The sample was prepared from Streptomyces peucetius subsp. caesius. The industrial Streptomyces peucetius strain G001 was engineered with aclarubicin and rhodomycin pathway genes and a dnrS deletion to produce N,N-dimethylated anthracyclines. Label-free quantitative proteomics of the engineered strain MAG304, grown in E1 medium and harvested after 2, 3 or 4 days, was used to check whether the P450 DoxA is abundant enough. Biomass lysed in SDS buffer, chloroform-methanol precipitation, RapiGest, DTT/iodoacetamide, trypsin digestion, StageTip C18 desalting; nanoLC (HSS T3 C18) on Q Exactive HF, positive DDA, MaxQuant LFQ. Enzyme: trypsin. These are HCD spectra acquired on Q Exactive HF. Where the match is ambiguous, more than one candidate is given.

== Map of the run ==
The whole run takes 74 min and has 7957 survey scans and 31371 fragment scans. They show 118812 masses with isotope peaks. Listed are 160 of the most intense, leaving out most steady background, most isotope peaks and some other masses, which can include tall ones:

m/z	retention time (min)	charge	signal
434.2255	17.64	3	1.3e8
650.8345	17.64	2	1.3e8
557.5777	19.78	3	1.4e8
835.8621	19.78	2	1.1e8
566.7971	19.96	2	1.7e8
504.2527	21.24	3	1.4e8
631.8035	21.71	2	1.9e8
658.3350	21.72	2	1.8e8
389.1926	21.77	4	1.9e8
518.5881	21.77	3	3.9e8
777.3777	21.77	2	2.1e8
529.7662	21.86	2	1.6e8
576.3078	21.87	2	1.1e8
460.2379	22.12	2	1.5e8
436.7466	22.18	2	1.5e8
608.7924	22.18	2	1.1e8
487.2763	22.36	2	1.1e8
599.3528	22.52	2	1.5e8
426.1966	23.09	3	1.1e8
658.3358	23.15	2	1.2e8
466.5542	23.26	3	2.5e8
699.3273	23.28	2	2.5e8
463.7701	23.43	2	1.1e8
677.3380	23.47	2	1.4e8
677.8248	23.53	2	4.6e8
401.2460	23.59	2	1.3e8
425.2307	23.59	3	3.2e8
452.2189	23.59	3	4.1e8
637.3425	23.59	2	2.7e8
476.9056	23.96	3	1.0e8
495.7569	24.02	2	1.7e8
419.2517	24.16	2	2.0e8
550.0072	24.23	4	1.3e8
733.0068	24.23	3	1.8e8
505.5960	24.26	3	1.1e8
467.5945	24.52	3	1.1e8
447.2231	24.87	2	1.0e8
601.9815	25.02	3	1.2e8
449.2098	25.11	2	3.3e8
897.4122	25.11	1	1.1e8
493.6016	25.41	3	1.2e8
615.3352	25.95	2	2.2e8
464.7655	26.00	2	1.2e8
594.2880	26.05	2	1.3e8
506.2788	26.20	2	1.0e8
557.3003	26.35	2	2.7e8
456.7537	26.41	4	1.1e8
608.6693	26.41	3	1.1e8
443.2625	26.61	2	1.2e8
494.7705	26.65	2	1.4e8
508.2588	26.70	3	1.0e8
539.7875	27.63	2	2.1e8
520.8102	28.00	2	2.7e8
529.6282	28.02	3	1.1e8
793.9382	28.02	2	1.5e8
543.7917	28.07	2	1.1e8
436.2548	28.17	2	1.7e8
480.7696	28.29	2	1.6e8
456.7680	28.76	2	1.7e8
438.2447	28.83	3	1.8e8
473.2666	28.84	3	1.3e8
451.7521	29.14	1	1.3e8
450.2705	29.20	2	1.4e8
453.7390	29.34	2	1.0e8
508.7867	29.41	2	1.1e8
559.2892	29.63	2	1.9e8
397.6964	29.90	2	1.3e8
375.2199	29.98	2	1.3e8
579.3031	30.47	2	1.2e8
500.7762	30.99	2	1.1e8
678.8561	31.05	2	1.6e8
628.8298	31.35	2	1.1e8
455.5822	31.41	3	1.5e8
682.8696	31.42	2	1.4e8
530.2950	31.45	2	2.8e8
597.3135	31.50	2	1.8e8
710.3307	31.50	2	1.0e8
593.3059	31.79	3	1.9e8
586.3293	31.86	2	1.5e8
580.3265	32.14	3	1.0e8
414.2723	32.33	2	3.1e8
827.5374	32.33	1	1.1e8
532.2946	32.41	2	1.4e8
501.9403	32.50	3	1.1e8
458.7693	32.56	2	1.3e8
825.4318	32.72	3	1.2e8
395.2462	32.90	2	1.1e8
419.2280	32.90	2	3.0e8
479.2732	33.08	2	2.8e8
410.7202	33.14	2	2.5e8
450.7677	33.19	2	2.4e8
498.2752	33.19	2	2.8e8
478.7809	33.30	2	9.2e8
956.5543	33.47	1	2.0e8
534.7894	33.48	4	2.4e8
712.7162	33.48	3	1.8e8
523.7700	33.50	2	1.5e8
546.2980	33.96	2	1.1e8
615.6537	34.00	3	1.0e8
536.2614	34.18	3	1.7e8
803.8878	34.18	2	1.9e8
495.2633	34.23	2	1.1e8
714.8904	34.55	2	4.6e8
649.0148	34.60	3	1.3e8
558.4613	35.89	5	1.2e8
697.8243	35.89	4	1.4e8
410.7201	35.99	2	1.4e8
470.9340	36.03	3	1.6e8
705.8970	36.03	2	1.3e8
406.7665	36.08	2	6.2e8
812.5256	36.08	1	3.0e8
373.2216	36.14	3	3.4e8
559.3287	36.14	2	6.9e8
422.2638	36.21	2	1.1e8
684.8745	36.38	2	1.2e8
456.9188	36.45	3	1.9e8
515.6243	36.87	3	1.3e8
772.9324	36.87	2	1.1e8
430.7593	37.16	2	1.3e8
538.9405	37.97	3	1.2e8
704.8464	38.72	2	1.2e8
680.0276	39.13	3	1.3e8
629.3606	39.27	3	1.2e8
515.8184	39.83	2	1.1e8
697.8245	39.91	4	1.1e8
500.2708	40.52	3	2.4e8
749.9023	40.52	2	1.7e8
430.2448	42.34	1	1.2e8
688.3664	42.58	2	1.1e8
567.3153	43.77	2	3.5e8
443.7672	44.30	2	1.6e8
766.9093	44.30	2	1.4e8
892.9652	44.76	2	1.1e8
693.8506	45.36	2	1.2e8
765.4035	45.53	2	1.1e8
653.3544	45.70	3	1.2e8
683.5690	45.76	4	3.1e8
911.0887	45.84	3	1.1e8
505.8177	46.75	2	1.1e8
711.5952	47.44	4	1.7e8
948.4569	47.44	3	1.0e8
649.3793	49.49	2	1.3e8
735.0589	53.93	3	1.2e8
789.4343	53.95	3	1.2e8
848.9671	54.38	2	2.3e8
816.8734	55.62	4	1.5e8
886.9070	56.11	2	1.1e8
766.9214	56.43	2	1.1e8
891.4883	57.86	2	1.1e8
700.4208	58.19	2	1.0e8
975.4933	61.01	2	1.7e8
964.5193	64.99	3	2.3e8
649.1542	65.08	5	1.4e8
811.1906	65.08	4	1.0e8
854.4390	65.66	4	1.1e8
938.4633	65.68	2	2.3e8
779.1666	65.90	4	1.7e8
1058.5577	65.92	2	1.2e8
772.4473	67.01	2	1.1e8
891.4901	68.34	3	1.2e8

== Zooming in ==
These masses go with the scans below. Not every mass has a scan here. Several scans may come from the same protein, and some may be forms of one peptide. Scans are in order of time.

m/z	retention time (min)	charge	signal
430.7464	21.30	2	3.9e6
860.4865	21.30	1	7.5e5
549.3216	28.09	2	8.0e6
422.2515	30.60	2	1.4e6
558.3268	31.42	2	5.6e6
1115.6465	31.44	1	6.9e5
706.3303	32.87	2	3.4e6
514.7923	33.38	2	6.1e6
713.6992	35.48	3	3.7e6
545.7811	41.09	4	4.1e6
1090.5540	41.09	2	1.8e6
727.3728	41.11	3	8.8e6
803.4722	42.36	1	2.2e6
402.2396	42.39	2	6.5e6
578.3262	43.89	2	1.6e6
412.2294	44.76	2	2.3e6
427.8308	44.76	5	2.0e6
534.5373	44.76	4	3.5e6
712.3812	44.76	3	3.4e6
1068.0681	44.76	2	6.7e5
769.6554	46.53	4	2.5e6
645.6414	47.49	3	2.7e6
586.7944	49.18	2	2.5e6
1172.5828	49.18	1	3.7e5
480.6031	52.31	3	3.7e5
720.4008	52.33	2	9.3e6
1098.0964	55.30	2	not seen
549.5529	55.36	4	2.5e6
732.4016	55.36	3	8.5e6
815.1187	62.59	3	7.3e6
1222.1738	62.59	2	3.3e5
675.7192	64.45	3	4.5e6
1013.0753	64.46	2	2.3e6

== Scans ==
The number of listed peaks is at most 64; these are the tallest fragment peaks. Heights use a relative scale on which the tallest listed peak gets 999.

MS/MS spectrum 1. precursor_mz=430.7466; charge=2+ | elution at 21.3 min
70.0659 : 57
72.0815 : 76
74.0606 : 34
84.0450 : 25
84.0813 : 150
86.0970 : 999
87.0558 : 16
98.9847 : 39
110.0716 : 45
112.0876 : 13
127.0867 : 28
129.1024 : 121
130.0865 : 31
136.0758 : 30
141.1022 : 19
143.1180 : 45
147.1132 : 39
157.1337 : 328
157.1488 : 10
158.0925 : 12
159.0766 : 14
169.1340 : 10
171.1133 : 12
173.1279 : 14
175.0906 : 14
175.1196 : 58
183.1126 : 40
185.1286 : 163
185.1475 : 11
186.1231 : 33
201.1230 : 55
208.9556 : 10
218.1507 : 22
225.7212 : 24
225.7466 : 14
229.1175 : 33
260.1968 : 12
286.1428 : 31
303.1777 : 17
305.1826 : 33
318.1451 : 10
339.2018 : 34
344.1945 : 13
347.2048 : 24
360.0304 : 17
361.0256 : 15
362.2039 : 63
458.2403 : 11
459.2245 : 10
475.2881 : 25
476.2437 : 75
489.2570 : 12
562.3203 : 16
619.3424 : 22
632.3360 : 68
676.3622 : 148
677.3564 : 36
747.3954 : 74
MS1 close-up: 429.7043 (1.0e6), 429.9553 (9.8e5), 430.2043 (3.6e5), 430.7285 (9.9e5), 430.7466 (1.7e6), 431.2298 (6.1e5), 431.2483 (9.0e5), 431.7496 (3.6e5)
Suggested sequence: LAGGSLGSAK
Estimated confidence: 99%
From: S8 family serine peptidase (OGH68_12015, A0ABY6I573)
Ion assignments:
mz,ion
86.0970,imm. L/I
157.1337,a2
185.1286,b2
84.0813,imm. K-NH3
676.3622,y8
129.1024,y1-H2O
747.3954,y9
362.2039,y4
201.1230,y2-NH3
143.1180,int LG-CO
147.1132,y1
305.1826,y3
130.0865,y1-NH3
475.2881,y5
218.1507,y2
619.3424,y7
562.3203,y6
159.0766,int SA
344.1945,y4-H2O
171.1133,int LG

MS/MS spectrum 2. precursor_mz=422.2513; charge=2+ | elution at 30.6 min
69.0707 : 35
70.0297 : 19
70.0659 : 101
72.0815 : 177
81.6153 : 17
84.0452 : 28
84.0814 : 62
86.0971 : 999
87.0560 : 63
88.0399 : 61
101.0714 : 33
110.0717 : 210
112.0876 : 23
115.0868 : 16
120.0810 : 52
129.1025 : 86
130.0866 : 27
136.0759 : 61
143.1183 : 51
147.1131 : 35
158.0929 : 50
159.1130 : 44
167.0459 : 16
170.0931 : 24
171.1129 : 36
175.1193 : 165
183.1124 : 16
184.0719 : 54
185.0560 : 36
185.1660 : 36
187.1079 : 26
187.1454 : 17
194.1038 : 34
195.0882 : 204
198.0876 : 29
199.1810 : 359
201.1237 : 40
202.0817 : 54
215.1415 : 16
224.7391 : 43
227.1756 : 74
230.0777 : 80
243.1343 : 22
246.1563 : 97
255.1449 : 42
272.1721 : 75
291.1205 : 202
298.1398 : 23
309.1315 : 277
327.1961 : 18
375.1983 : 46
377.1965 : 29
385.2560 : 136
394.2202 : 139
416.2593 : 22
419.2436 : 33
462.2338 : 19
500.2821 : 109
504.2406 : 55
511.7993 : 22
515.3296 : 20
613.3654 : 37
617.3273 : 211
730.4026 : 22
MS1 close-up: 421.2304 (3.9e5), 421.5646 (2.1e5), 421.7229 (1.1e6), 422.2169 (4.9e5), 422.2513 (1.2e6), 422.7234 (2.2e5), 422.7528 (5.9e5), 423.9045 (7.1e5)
Suggested sequence: IILEEAR
Estimated confidence: 99%
From: DUF4034 domain-containing protein (OGH68_23170, A0ABY6IAP9)
Ion assignments:
mz,ion
86.0971,imm. L/I
199.1810,a2
617.3273,y5
175.1193,y1
246.1563,y2
227.1756,b2
504.2406,y4
158.0929,y1-NH3
375.1983,y3
84.0452,imm. E-H2O
112.0876,imm. R-NH3
730.4026,y6

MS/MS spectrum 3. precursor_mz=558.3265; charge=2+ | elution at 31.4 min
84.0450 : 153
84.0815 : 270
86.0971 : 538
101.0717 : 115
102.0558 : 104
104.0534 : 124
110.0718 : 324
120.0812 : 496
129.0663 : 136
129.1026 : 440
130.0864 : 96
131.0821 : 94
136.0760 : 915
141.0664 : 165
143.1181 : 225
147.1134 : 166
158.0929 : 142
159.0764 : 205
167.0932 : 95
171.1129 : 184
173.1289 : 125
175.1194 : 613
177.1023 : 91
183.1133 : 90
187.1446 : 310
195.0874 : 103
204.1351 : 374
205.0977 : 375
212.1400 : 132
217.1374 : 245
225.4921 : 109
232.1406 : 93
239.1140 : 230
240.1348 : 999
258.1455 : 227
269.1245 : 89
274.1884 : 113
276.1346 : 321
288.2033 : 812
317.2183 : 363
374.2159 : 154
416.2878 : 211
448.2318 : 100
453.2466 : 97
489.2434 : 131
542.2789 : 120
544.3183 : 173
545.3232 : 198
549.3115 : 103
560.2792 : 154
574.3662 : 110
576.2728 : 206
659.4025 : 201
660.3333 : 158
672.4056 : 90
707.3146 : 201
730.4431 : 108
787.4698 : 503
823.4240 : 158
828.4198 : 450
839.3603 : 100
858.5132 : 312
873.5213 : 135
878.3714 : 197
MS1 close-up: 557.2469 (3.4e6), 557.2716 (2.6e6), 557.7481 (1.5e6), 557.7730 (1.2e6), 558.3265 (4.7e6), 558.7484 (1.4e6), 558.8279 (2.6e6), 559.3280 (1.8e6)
Suggested sequence: GTVAGAGSVVIGK
Estimated confidence: 99%
From: S8 family serine peptidase (OGH68_12015, A0ABY6I573)
Ion assignments:
mz,ion
240.1348,b3-H2O
86.0971,imm. L/I
787.4698,y9
129.1026,y1-H2O
204.1351,y2
317.2183,y3
858.5132,y10
84.0815,imm. K-NH3
258.1455,b3
416.2878,y4
159.0764,b2
659.4025,y7
147.1134,y1
141.0664,b2-H2O
730.4431,y8
130.0864,y1-NH3
131.0821,a2

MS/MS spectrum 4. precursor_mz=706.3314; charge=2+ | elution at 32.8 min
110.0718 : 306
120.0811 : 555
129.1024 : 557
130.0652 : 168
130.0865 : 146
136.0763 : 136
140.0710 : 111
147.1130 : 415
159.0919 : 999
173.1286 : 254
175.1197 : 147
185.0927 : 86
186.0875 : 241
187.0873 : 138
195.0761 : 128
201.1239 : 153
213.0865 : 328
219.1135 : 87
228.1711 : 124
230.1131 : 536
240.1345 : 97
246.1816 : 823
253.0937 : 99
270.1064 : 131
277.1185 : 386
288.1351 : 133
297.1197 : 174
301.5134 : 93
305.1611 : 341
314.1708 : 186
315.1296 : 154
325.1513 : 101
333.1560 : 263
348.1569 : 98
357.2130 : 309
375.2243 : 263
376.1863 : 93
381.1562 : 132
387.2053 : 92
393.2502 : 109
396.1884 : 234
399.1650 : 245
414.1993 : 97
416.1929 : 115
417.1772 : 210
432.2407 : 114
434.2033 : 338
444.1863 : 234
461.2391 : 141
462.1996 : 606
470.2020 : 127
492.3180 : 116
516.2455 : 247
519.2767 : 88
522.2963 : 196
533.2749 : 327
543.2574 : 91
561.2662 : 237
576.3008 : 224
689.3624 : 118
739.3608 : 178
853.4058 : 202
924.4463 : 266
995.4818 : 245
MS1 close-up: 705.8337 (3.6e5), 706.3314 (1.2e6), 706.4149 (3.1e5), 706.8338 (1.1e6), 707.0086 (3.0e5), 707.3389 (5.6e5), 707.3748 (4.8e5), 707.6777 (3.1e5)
Suggested sequence: ETWAANYGSGVEK
Estimated confidence: 95%
From: S8 family serine peptidase (OGH68_12015, A0ABY6I573)
Ion assignments:
mz,ion
159.0919,imm. W
129.1024,y1-H2O
147.1130,y1
213.0865,b2-H2O
357.2130,y3-H2O
924.4463,y9
375.2243,y3
995.4818,y10
399.1650,b3-H2O
576.3008,y6
417.1772,b3
853.4058,y8
739.3608,y7
130.0865,y1-NH3
136.0763,imm. Y
470.2020,b4-H2O
432.2407,y4
519.2767,y5

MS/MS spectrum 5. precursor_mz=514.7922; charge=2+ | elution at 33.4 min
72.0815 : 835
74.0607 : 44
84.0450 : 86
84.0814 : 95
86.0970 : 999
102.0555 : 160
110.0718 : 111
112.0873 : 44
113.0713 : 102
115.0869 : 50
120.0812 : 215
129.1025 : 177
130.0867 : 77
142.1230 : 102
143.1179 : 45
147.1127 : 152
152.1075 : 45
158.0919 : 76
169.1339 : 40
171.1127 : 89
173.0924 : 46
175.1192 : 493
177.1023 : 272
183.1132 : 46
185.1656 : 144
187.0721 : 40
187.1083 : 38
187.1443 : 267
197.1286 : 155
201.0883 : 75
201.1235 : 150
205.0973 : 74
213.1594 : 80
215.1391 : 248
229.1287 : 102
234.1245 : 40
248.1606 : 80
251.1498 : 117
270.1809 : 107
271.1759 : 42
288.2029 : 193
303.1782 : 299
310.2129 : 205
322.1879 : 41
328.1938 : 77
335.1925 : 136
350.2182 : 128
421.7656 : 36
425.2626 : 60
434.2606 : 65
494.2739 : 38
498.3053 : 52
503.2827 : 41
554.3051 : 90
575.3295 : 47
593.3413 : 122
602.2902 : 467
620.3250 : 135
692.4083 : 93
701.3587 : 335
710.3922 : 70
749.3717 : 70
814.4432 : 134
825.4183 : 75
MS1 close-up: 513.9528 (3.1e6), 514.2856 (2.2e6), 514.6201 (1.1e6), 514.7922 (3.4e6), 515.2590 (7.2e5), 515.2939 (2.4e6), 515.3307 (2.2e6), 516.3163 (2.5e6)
Suggested sequence: LTIVSPDAGR
Estimated confidence: 99%
From: Ribose-phosphate pyrophosphokinase (prs, A0ABY6I6D7)
Ion assignments:
mz,ion
86.0970,imm. L/I
72.0815,imm. V
175.1192,y1
602.2902,y6
701.3587,y7
303.1782,y3
187.1443,a2
215.1391,b2
310.2129,b3-H2O
197.1286,b2-H2O
185.1656,int IV-CO
814.4432,y8
213.1594,int IV
158.0919,y1-NH3
74.0607,imm. T
112.0873,imm. R-NH3
187.0721,int DA
187.1083,int VS
Apparently also in the isolation window: IHVVSGVVEGEVSTK (3+), giving y1 147.1127, y2 248.1606, b2 251.1498, y3 335.1925, b3 350.2182, y4 434.2606, b6 593.3413, y6 620.3250, b7 692.4083, y7 749.3717

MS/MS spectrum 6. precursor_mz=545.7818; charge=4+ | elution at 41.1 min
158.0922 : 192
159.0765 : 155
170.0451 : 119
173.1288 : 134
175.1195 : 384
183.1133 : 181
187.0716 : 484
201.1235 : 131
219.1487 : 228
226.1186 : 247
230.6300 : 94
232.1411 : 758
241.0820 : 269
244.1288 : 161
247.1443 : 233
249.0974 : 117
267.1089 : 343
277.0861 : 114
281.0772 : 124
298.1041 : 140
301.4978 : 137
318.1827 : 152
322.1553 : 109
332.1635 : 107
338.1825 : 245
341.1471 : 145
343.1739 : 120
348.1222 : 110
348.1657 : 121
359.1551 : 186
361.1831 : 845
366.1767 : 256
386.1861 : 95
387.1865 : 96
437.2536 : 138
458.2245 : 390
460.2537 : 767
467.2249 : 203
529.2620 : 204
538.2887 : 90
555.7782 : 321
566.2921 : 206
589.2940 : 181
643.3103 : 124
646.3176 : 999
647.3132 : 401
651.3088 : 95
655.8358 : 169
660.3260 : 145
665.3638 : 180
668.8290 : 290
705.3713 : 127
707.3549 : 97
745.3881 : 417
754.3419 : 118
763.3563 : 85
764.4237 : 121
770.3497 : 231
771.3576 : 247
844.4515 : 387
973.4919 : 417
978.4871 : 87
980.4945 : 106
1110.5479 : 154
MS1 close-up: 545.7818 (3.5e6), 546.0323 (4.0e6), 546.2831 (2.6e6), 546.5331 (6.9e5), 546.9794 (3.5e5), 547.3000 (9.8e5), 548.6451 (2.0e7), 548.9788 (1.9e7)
Suggested sequence: DKDVANQVTVHEVVGEVEGR
Estimated confidence: 99%
From: Ribose-phosphate pyrophosphokinase (prs, A0ABY6I6D7)
Ion assignments:
mz,ion
646.3176,y6
361.1831,y3
460.2537,y4
232.1411,y2
187.0716,int GE
745.3881,y7
973.4919,y9
647.3132,y12-NH3 2+
458.2245,b4
844.4515,y8
175.1195,y1
267.1089,int HE
555.7782,y10 2+
668.8290,b12 2+
366.1767,int VHE
226.1186,b2-H2O
771.3576,b7
338.1825,int TVH
529.2620,b5
467.2249,int TVHE
158.0922,y1-NH3
359.1551,b3
589.2940,y5
183.1133,int VT-H2O
655.8358,y12 2+
244.1288,b2
159.0765,int GE-CO
1110.5479,y10
341.1471,b3-H2O
660.3260,b12-NH3 2+
437.2536,int VTVH
173.1288,int VT-CO
201.1235,int VT
705.3713,y13 2+
643.3103,b6
348.1657,int VHE-H2O
343.1739,y3-H2O
754.3419,b7-NH3
249.0974,int HE-H2O
322.1553,b6 2+
386.1861,b7 2+
230.6300,y4 2+

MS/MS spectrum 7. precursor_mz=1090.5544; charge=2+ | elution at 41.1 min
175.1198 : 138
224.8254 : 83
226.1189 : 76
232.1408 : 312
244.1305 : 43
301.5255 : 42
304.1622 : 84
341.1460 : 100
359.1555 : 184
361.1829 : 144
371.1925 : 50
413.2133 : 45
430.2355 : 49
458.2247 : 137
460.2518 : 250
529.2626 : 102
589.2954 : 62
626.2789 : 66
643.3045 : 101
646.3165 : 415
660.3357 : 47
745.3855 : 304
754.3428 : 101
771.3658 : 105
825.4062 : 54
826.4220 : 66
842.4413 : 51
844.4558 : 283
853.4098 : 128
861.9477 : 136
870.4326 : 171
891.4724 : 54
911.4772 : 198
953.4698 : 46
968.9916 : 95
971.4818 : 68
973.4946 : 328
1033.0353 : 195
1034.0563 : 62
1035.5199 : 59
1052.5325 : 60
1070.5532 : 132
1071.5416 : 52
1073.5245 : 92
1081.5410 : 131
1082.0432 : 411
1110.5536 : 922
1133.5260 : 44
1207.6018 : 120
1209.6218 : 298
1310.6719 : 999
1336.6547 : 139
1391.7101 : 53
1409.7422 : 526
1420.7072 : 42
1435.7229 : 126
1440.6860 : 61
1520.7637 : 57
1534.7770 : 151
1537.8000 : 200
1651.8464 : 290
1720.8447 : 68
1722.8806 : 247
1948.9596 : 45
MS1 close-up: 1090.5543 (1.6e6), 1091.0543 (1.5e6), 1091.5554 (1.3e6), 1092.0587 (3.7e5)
Same neutral mass as scan 6, in a different charge state and at about the same time. Recurring here: that scan's y3, y4, y5, y6, y7, y8, y9 and y10.
Suggested sequence: DKDVANQVTVHEVVGEVEGR
Estimated confidence: 99%
From: Ribose-phosphate pyrophosphokinase (prs, A0ABY6I6D7)
Ion assignments:
mz,ion
1310.6719,y12
1110.5536,y10
1409.7422,y13
646.3165,y6
1082.0432,precursor-NH3 2+
973.4946,y9
232.1408,y2
745.3855,y7
1209.6218,y11
1651.8464,y15
844.4558,y8
460.2518,y4
1722.8806,y16
1537.8000,y14
911.4772,y17 2+
1033.0353,y19 2+
359.1555,b3
870.4326,b8
1534.7770,b14
361.1829,y3
1336.6547,b12
175.1198,y1
458.2247,b4
861.9477,y16 2+
1070.5532,b10
1081.5410,precursor-H2O 2+
853.4098,b8-NH3
1435.7229,b13
1207.6018,b11
771.3658,b7
529.2626,b5
643.3045,b6
754.3428,b7-NH3
341.1460,b3-H2O
968.9916,y18 2+
226.1189,b2-H2O
1720.8447,b16
971.4818,b9
626.2789,b6-NH3
826.4220,y15 2+
589.2954,y5
1052.5325,b10-H2O
1520.7637,y14-NH3
842.4413,a8
953.4698,b9-H2O
413.2133,int VANQ
1948.9596,b18
244.1305,b2

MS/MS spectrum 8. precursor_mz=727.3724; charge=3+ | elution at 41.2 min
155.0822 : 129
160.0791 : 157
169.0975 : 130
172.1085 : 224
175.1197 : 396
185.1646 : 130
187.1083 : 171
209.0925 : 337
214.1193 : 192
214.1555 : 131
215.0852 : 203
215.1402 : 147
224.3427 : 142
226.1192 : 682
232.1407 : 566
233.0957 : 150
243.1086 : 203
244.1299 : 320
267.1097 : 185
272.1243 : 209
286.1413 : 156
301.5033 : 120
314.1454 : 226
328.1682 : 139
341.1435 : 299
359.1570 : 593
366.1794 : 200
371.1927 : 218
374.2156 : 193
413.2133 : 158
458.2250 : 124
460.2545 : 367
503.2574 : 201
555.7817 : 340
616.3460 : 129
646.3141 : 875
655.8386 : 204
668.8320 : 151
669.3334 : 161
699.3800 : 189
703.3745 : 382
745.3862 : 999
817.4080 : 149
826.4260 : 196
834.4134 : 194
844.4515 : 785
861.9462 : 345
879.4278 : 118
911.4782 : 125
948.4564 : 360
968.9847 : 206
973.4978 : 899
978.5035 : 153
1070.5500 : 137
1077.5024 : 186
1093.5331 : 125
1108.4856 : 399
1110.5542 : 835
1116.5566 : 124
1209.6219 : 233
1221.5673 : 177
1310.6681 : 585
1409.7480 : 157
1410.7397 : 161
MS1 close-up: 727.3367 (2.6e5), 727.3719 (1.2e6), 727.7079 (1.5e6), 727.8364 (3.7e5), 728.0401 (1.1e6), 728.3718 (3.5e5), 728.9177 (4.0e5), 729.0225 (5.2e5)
The same neutral mass as scan 7, in a different charge state and at about the same time. The peaks in common include scan 7's y10, y11, y12, y13, y15 2+, y16 2+, y17 2+ and y18 2+.
Suggested sequence: DKDVANQVTVHEVVGEVEGR
Estimated confidence: 99%
From: Ribose-phosphate pyrophosphokinase (prs, A0ABY6I6D7)
Ion assignments:
mz,ion
745.3862,y7
973.4978,y9
646.3141,y6
1110.5542,y10
844.4515,y8
226.1192,b2-H2O
359.1570,b3
1310.6681,y12
232.1407,y2
175.1197,y1
460.2545,y4
861.9462,y16 2+
555.7817,y10 2+
244.1299,b2
341.1435,b3-H2O
1209.6219,y11
314.1454,int ANQ
968.9847,y18 2+
655.8386,y12 2+
243.1086,int NQ
366.1794,int VHE
826.4260,y15 2+
267.1097,int HE
1410.7397,y13 isotope
669.3334,b12 2+ isotope
413.2133,int VANQ
1409.7480,y13
286.1413,y5-H2O 2+
668.8320,b12 2+
1070.5500,b10
911.4782,y17 2+
1093.5331,y10-NH3
458.2250,b4

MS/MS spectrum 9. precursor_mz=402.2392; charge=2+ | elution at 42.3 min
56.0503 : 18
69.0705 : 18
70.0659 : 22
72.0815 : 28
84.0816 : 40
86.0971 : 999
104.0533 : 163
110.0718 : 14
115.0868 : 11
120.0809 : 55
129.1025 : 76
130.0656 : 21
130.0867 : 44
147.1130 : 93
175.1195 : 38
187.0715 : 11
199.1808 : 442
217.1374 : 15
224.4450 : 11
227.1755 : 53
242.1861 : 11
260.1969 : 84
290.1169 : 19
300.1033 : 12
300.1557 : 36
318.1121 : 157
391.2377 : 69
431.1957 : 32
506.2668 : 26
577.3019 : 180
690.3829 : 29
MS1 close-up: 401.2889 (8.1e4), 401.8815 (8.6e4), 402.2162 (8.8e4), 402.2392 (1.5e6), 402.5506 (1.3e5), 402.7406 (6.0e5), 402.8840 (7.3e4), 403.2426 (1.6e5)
Suggested sequence: LIADMLK
Estimated confidence: 99%
From: Ribose-phosphate pyrophosphokinase (prs, A0ABY6I6D7)
Ion assignments:
mz,ion
86.0971,imm. L/I
199.1808,a2
577.3019,y5
104.0533,imm. M
318.1121,int ADM
147.1130,y1
260.1969,y2
129.1025,y1-H2O
391.2377,y3
227.1755,b2
130.0867,y1-NH3
84.0816,imm. K-NH3
300.1557,int IAD
431.1957,int IADM
690.3829,y6
506.2668,y4
187.0715,int AD
242.1861,y2-H2O

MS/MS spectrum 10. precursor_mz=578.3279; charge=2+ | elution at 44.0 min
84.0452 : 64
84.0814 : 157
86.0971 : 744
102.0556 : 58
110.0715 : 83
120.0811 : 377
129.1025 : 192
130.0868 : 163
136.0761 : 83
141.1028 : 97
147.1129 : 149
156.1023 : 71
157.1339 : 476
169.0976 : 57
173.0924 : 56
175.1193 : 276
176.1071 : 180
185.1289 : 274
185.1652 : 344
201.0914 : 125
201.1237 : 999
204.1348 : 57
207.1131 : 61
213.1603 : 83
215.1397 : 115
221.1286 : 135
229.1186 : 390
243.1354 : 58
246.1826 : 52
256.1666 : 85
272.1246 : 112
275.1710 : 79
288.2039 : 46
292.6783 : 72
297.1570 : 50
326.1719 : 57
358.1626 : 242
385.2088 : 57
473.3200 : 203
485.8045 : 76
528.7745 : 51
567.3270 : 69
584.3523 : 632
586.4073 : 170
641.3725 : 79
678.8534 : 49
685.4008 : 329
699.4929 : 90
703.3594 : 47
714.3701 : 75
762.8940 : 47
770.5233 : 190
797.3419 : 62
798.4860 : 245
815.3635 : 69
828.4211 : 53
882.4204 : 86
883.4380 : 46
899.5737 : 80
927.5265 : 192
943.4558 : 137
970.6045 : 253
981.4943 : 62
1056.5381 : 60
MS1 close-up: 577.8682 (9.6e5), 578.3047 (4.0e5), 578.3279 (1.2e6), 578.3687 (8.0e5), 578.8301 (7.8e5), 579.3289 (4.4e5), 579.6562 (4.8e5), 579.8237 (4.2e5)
Suggested sequence: DIELTPAQLR
Estimated confidence: 90%
From: S8 family serine peptidase (OGH68_12015, A0ABY6I573)
Ion assignments:
mz,ion
201.1237,a2
86.0971,imm. L/I
584.3523,y5
229.1186,b2
685.4008,y6
175.1193,y1
798.4860,y7
358.1626,b3
927.5265,y8
215.1397,int LT
141.1028,int PA-CO
292.6783,y5 2+
567.3270,y5-NH3
84.0452,imm. E-H2O
102.0556,imm. E
243.1354,int IE
169.0976,int PA
297.1570,int PAQ
288.2039,y2

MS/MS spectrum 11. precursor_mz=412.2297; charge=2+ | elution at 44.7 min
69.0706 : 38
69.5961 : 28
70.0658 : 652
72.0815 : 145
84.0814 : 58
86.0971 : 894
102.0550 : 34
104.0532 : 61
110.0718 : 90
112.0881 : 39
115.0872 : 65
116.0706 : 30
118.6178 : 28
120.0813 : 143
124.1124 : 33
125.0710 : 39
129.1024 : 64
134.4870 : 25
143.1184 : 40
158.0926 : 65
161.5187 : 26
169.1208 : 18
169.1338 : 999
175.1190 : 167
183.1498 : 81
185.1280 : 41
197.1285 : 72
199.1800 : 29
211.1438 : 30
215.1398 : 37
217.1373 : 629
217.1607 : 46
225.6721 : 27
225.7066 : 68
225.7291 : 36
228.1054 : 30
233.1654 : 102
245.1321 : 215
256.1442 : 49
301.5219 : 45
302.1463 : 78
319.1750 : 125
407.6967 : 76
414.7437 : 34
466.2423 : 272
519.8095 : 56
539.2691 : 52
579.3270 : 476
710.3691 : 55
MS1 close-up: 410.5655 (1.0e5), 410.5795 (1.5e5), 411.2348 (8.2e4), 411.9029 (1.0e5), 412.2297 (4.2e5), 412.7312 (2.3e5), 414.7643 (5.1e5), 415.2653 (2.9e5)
Suggested sequence: LMLFSGR
Estimated confidence: 99%
From: Ribose-phosphate pyrophosphokinase (prs, A0ABY6I6D7)
Ion assignments:
mz,ion
86.0971,imm. L/I
217.1373,a2
579.3270,y5
466.2423,y4
245.1321,b2
175.1190,y1
120.0813,imm. F
319.1750,y3
302.1463,y3-NH3
158.0926,y1-NH3
104.0532,imm. M
710.3691,y6
112.0881,imm. R-NH3

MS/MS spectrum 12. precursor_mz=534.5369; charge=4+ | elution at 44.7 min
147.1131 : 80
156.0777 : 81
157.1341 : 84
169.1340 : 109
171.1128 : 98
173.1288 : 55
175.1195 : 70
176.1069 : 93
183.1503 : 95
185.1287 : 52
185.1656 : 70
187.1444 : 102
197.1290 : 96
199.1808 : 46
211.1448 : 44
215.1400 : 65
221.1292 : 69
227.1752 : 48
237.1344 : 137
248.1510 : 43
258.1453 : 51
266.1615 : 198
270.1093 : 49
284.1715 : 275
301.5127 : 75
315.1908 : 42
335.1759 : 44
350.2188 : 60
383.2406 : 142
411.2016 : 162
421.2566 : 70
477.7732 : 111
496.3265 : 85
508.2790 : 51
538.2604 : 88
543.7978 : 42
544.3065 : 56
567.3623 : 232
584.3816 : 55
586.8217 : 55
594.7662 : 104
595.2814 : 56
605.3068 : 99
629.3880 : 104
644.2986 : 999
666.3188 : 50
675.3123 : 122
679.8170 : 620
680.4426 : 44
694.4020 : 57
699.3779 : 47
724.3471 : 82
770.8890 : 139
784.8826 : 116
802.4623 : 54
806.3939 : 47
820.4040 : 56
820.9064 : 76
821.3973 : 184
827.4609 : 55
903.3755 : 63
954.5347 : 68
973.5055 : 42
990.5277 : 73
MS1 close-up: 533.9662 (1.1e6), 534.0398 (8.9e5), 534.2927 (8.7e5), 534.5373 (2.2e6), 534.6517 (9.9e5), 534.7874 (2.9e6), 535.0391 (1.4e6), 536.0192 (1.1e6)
Suggested sequence: VADRWC(cam)DRLDAPLAIVHK
Estimated confidence: 99%
From: Ribose-phosphate pyrophosphokinase (prs, A0ABY6I6D7)
Ion assignments:
mz,ion
644.2986,b10 2+
679.8170,b11 2+
284.1715,y2
567.3623,y5
266.1615,y2-H2O
383.2406,y3
237.1344,int VH
784.8826,b13 2+
171.1128,b2
183.1503,int PL-CO
496.3265,y4
157.1341,int LA-CO
147.1131,y1
820.9064,b14 2+ isotope
421.2566,int AIVH
903.3755,b7
350.2188,int IVH
820.4040,b14 2+
185.1287,int LA
258.1453,a3
211.1448,int PL
680.4426,y6

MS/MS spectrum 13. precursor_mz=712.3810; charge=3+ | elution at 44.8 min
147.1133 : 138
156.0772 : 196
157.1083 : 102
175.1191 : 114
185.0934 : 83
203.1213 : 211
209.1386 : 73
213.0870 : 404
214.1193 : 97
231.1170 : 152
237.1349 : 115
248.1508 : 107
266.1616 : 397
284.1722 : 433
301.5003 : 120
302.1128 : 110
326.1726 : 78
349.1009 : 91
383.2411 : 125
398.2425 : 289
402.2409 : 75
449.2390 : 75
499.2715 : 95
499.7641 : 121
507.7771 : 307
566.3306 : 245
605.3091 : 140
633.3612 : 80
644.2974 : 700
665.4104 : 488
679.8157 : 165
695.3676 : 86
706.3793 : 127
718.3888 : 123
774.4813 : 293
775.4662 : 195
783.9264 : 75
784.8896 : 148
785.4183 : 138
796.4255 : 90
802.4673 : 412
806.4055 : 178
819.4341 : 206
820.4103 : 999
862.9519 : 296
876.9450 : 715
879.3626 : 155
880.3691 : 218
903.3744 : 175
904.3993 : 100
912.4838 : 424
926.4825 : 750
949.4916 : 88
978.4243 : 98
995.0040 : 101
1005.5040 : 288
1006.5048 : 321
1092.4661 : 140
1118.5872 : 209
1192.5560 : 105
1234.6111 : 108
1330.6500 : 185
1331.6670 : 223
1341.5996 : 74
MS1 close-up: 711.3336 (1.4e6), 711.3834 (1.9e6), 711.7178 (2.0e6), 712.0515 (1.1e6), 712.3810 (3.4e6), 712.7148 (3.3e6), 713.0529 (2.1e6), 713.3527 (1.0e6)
The same neutral mass as scan 12, in a different charge state and at about the same time. Recurring here: that scan's b7, b10 2+, b11 2+, b13 2+, b14 2+, y1, y2 and y3.
Suggested sequence: VADRWC(cam)DRLDAPLAIVHK
Estimated confidence: 90%
From: Ribose-phosphate pyrophosphokinase (prs, A0ABY6I6D7)
Ion assignments:
mz,ion
820.4103,b14 2+
926.4825,b16 2+
876.9450,b15 2+
644.2974,b10 2+
284.1722,y2
266.1616,y2-H2O
903.3744,b7
679.8157,b11 2+
784.8896,b13 2+
147.1133,y1
706.3793,precursor-H2O 3+
383.2411,y3
995.0040,b17 2+
1341.5996,b11-NH3

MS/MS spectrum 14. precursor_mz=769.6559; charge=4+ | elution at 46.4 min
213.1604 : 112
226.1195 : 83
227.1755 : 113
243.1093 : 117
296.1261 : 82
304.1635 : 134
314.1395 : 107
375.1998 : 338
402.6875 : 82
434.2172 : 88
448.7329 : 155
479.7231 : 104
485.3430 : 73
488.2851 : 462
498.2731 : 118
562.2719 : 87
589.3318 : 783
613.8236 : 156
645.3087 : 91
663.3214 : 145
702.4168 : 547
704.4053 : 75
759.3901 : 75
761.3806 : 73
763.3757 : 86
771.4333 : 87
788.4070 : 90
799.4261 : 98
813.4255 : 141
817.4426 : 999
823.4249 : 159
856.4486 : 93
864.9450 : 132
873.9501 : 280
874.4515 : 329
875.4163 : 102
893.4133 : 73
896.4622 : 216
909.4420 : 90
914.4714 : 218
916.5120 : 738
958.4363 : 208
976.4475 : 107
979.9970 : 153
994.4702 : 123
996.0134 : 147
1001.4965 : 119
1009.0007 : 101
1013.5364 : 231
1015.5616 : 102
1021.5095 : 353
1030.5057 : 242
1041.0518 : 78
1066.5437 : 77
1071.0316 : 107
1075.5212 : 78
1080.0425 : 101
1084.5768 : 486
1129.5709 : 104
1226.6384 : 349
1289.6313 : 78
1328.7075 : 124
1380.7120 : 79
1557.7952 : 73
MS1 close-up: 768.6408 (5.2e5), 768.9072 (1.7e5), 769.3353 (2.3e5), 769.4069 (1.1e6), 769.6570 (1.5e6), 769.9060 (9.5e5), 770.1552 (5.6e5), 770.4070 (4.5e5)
Suggested sequence: SALREQGATVAPGAAHGATPDTVVDLTLAER as its M+1 isotope
Estimated confidence: 99%
Ion assignments:
mz,ion
817.4426,y7
589.3318,y5
916.5120,y8
702.4168,y6
1084.5768,b11
488.2851,y4
1021.5095,b22-H2O 2+
375.1998,y3
874.4515,y17-H2O 2+
873.9501,b19 2+
1030.5057,b22 2+
1013.5364,b10
914.4714,b9
896.4622,b9-H2O
823.4249,b18 2+
448.7329,b9-H2O 2+
979.9970,b21 2+
996.0134,y20 2+
813.4255,b8
304.1635,y2
864.9450,b19-H2O 2+
1328.7075,y12
498.2731,b10-H2O 2+
1071.0316,b23-H2O 2+
1129.5709,b24 2+
1080.0425,b23 2+
799.4261,y7-H2O
434.2172,int PGAAH
226.1195,int APG
1380.7120,b15
759.3901,b16 2+
1557.7952,y15

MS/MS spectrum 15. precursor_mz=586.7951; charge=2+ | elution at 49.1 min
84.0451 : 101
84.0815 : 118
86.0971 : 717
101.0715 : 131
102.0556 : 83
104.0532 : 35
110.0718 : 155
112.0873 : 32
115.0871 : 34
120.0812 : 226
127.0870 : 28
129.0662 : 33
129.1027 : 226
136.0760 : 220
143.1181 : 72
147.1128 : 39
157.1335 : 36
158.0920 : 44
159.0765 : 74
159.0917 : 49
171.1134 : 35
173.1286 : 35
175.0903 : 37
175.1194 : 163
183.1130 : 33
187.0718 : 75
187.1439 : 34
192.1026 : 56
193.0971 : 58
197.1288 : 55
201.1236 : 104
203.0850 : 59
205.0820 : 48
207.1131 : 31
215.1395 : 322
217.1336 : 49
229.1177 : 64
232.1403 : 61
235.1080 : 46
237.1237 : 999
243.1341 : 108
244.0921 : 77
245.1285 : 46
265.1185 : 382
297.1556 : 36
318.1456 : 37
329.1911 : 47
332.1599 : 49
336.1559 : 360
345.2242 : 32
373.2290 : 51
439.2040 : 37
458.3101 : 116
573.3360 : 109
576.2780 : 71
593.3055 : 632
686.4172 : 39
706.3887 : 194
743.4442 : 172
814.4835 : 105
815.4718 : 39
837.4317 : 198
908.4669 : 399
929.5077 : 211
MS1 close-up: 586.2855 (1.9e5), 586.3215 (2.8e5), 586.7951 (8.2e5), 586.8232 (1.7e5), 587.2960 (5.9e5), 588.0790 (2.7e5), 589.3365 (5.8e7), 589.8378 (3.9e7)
Suggested sequence: TYAMLPFSSR
Estimated confidence: 99%
From: S8 family serine peptidase (OGH68_12015, A0ABY6I573)
Ion assignments:
mz,ion
237.1237,a2
86.0971,imm. L/I
593.3055,y5
908.4669,y8
265.1185,b2
336.1559,b3
120.0812,imm. F
136.0760,imm. Y
837.4317,y7
706.3887,y6
175.1194,y1
576.2780,y5-NH3
203.0850,int AM
217.1336,int PF-CO
332.1599,y3-NH3
245.1285,int PF
235.1080,int YA
158.0920,y1-NH3
175.0903,int AM-CO
318.1456,b3-H2O
297.1556,y5 2+
104.0532,imm. M
112.0873,imm. R-NH3
207.1131,int YA-CO

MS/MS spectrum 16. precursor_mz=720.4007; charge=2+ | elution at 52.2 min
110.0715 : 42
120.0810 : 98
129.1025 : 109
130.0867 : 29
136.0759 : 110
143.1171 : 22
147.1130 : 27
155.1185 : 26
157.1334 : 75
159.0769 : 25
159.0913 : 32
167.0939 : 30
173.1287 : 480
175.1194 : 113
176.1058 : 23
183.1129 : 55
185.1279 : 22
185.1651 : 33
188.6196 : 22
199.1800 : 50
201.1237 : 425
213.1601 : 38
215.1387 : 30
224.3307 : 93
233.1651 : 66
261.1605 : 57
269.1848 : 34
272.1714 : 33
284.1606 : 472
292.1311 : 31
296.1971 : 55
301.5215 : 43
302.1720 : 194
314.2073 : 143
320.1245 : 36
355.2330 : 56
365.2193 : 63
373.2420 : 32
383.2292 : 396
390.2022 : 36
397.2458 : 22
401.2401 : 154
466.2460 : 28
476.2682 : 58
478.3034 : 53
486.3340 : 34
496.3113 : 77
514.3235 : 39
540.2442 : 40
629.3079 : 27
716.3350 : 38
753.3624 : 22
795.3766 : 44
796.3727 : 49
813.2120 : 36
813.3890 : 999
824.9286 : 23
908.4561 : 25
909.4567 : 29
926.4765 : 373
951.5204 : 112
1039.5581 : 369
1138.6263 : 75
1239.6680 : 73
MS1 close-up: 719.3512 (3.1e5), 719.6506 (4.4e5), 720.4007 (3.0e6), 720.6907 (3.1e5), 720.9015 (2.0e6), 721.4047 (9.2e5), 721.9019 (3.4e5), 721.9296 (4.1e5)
Suggested sequence: SITVIIPSYGYAR
Estimated confidence: 99%
From: Ribose-phosphate pyrophosphokinase (prs, A0ABY6I6D7)
Ion assignments:
mz,ion
813.3890,y7
173.1287,a2
284.1606,b3-H2O
201.1237,b2
383.2292,b4-H2O
926.4765,y8
1039.5581,y9
302.1720,b3
401.2401,b4
314.2073,int ITV
175.1194,y1
136.0759,imm. Y
496.3113,b5-H2O
1138.6263,y10
1239.6680,y11
296.1971,int ITV-H2O
183.1129,b2-H2O
796.3727,y7-NH3
795.3766,y7-H2O
514.3235,b5
213.1601,int VI
716.3350,y6
185.1651,int VI-CO
373.2420,a4
292.1311,int GYA
215.1387,int IT
909.4567,y8-NH3
466.2460,y4
629.3079,y5
908.4561,y8-H2O

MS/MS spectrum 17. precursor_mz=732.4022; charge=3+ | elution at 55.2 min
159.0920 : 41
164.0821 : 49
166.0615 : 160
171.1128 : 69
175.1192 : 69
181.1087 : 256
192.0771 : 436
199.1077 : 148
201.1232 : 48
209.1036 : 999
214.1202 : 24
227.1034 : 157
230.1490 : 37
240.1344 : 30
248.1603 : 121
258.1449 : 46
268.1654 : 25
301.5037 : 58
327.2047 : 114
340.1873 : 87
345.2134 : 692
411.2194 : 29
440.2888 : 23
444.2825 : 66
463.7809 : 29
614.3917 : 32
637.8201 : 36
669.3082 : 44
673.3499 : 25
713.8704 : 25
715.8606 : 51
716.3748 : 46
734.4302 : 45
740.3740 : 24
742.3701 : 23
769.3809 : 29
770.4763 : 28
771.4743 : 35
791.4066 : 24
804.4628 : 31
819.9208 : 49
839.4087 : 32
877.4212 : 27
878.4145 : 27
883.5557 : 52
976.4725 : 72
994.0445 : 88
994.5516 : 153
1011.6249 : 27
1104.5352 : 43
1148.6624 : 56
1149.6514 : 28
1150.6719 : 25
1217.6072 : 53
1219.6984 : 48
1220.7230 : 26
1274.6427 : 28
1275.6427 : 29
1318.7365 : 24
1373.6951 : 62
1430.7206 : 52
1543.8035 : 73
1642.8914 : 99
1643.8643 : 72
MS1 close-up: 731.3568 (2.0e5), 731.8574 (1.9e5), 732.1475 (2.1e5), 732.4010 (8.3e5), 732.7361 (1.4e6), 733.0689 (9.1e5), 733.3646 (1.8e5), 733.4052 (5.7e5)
Suggested sequence: AHPELAEEVAHQLGVGLVPTK
Estimated confidence: 99%
From: Ribose-phosphate pyrophosphokinase (prs, A0ABY6I6D7)
Ion assignments:
mz,ion
209.1036,b2
345.2134,y3
181.1087,a2
227.1034,int PE
994.5516,y19 2+ isotope
199.1077,int PT
248.1603,y2
327.2047,y3-H2O
994.0445,y19 2+
340.1873,int PEL
976.4725,b9
171.1128,int VA
444.2825,y4
1148.6624,y11
883.5557,y9
819.9208,b16 2+
1219.6984,y12
669.3082,int PELAEE
230.1490,y2-H2O
614.3917,y6
770.4763,y8
1011.6249,y10
791.4066,b15 2+
214.1202,int GVG

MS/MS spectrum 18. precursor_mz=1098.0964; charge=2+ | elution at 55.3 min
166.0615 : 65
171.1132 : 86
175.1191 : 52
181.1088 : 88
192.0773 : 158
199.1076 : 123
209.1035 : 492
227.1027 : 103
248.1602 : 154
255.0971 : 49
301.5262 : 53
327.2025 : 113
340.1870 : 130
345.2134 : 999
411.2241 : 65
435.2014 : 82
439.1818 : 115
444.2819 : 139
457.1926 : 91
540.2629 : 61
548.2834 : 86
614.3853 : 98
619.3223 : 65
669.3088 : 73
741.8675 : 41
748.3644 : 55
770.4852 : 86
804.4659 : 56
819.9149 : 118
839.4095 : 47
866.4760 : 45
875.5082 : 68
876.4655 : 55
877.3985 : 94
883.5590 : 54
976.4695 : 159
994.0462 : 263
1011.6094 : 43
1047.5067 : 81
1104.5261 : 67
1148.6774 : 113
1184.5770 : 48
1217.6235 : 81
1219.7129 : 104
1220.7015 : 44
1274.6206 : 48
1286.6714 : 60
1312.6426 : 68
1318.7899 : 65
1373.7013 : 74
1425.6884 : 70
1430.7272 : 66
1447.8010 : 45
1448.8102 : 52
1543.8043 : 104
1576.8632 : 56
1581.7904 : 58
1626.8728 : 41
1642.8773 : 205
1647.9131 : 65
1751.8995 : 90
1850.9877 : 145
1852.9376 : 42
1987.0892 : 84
The same neutral mass as scan 17, at another charge and at about the same time. The peaks in common include that scan's y4, y6, y8, y9, y10, y11, y12 and y19 2+.
Suggested sequence: AHPELAEEVAHQLGVGLVPTK
Estimated confidence: 99%
From: Ribose-phosphate pyrophosphokinase (prs, A0ABY6I6D7)
Ion assignments:
mz,ion
345.2134,y3
209.1035,b2
994.0462,y19 2+
976.4695,b9
248.1602,y2
1850.9877,b18
444.2819,y4
340.1870,int PEL
199.1076,int PT
819.9149,b16 2+
327.2025,y3-H2O
1148.6774,y11
1219.7129,y12
227.1027,int PE
614.3853,y6
877.3985,b8
1751.8995,b17
181.1088,a2
770.4852,y8
548.2834,b5
171.1132,int VA
1987.0892,y19
435.2014,b4
1047.5067,b10
669.3088,int PELAEE
1425.6884,b13
1312.6426,b12
411.2241,int PELA
1318.7899,y13
619.3223,b6
1647.9131,y16
540.2629,int PELAE
1581.7904,b15
1576.8632,y15
748.3644,b7
876.4655,b17 2+
883.5590,y9
1448.8102,y14 isotope
1184.5770,b11
1447.8010,y14
1011.6094,y10
741.8675,b14 2+

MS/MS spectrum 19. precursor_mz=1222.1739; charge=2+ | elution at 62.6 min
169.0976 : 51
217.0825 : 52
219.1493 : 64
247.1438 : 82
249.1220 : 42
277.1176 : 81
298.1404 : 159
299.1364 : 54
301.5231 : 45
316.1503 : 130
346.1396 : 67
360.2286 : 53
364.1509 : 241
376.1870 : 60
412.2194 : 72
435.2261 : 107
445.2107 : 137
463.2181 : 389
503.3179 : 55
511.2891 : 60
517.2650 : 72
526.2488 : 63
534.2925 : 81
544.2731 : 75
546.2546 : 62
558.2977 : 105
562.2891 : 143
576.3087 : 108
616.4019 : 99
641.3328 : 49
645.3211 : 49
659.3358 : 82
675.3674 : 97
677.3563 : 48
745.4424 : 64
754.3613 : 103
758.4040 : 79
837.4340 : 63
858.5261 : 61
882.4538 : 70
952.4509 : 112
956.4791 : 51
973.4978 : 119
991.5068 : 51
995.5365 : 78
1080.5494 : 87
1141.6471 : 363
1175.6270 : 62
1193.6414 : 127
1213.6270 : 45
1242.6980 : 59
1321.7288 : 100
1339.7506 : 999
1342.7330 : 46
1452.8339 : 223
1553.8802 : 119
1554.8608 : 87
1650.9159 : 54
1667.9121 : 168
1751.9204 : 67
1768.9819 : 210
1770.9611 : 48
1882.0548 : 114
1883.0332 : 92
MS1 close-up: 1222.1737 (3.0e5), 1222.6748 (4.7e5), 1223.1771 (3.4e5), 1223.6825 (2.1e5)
Suggested sequence: VSEFVLTNTLPTPGELELDKIK
Estimated confidence: 99%
From: Ribose-phosphate pyrophosphokinase (prs, A0ABY6I6D7)
Ion assignments:
mz,ion
1339.7506,y12
463.2181,b4
1141.6471,y10
364.1509,int SEF
1452.8339,y13
1768.9819,y16
1667.9121,y15
298.1404,b3-H2O
562.2891,b5
445.2107,b4-H2O
316.1503,b3
973.4978,b9-H2O
1553.8802,y14
1882.0548,y17
435.2261,a4
1321.7288,y12-H2O
616.4019,y5
675.3674,b6
247.1438,int FV
277.1176,int EF
534.2925,a5
758.4040,b7-H2O
544.2731,b5-H2O
1751.9204,y16-NH3
346.1396,int SEF-H2O
219.1493,int FV-CO
745.4424,y6
526.2488,int PGELE
858.5261,y7
376.1870,int EFV
1242.6980,y11
503.3179,y4
1650.9159,y15-NH3
360.2286,int FVL
217.0825,int SE
169.0976,b2-H2O
991.5068,b9
249.1220,int EF-CO

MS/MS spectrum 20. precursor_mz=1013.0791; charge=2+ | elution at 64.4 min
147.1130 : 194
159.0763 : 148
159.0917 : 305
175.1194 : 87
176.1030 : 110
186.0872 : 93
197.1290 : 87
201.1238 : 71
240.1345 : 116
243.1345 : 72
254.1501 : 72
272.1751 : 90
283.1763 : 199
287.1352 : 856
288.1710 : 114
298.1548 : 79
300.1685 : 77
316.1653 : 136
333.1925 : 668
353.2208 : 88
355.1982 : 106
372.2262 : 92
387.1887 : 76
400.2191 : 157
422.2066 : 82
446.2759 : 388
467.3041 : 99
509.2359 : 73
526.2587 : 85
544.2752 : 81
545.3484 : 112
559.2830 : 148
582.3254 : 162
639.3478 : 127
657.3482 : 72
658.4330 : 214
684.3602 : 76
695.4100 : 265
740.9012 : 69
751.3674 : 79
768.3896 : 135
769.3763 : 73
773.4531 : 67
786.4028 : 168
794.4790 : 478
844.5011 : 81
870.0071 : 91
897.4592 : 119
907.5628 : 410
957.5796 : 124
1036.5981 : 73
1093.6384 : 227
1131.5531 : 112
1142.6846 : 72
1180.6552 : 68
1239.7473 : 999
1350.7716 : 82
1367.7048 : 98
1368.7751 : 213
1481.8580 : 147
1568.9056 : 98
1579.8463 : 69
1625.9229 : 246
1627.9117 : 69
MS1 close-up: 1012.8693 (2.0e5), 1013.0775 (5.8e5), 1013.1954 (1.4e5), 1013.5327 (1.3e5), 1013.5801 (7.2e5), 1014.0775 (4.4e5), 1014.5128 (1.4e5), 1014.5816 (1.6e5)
Suggested sequence: TGQIGSLEPGKLADLVLWK
Estimated confidence: 99%
Ion assignments:
mz,ion
1239.7473,y11
287.1352,b3
333.1925,y2
446.2759,y3
159.0917,imm. W
1625.9229,y15
658.4330,y5
1368.7751,y12
283.1763,int PGK
147.1130,y1
786.4028,b8
582.3254,b12-H2O 2+
400.2191,b4
159.0763,b2
1481.8580,y13
316.1653,y2-NH3
768.3896,b8-H2O
639.3478,b7-H2O
957.5796,y8
545.3484,y4
1367.7048,b14
1568.9056,y14
186.0872,int GQ
372.2262,a4
870.0071,y16 2+
272.1751,int LW-CO
526.2587,b6-H2O
1350.7716,y12-H2O
544.2752,b6
844.5011,y7
300.1685,int LW
387.1887,int GSLE
684.3602,b14 2+
769.3763,b8-NH3
1142.6846,y10
243.1345,int LE
657.3482,b7
201.1238,int SL
1579.8463,b16
740.9012,b15 2+
773.4531,y6

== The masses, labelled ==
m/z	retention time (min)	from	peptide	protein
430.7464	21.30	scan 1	LAGGSLGSAK	S8 family serine peptidase (A0ABY6I573)
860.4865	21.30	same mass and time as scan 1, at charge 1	LAGGSLGSAK	S8 family serine peptidase (A0ABY6I573)
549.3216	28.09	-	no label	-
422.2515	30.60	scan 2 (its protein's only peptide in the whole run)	IILEEAR	DUF4034 domain-containing protein (A0ABY6IAP9) (rests on one peptide)
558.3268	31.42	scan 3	GTVAGAGSVVIGK	S8 family serine peptidase (A0ABY6I573)
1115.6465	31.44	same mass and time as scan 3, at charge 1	GTVAGAGSVVIGK	S8 family serine peptidase (A0ABY6I573)
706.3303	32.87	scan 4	ETWAANYGSGVEK	S8 family serine peptidase (A0ABY6I573)
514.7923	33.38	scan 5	LTIVSPDAGR	prs
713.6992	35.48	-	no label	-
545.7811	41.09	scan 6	DKDVANQVTVHEVVGEVEGR	prs
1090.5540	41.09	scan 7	DKDVANQVTVHEVVGEVEGR	prs
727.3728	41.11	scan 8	DKDVANQVTVHEVVGEVEGR	prs
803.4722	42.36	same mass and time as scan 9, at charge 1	LIADMLK	prs
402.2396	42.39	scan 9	LIADMLK	prs
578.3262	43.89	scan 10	DIELTPAQLR	S8 family serine peptidase (A0ABY6I573)
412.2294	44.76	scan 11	LMLFSGR	prs
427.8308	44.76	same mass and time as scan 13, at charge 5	VADRWC(cam)DRLDAPLAIVHK	prs
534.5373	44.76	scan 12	VADRWC(cam)DRLDAPLAIVHK	prs
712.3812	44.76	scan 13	VADRWC(cam)DRLDAPLAIVHK	prs
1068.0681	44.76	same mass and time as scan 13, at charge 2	VADRWC(cam)DRLDAPLAIVHK	prs
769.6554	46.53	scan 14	SALREQGATVAPGAAHGATPDTVVDLTLAER as its M+1 isotope	-
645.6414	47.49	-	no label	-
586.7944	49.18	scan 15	TYAMLPFSSR	S8 family serine peptidase (A0ABY6I573)
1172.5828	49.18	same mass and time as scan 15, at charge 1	TYAMLPFSSR	S8 family serine peptidase (A0ABY6I573)
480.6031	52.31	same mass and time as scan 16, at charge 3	SITVIIPSYGYAR	prs
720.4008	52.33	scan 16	SITVIIPSYGYAR	prs
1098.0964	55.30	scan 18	AHPELAEEVAHQLGVGLVPTK	prs
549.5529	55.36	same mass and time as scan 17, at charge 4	AHPELAEEVAHQLGVGLVPTK	prs
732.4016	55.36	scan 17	AHPELAEEVAHQLGVGLVPTK	prs
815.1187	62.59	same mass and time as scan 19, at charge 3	VSEFVLTNTLPTPGELELDKIK	prs
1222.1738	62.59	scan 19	VSEFVLTNTLPTPGELELDKIK	prs
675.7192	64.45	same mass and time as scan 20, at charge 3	TGQIGSLEPGKLADLVLWK	-
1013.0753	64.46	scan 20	TGQIGSLEPGKLADLVLWK	-

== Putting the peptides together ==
- Scans 1, 3, 4, 10 and 15: 5 peptides of S8 family serine peptidase (OGH68_12015, A0ABY6I573). These scans cover residues 521-543, 613-622, 938-947 and 1094-1106 of its 1109 residues.
- Scans 5, 6, 7, 8, 9, 11, 12, 13, 16, 17, 18 and 19: 8 peptides of Ribose-phosphate pyrophosphokinase (prs, A0ABY6I6D7). These scans cover residues 12-39, 92-104, 119-125, 172-181, 184-201, 204-223 and 275-296 of its 325 residues.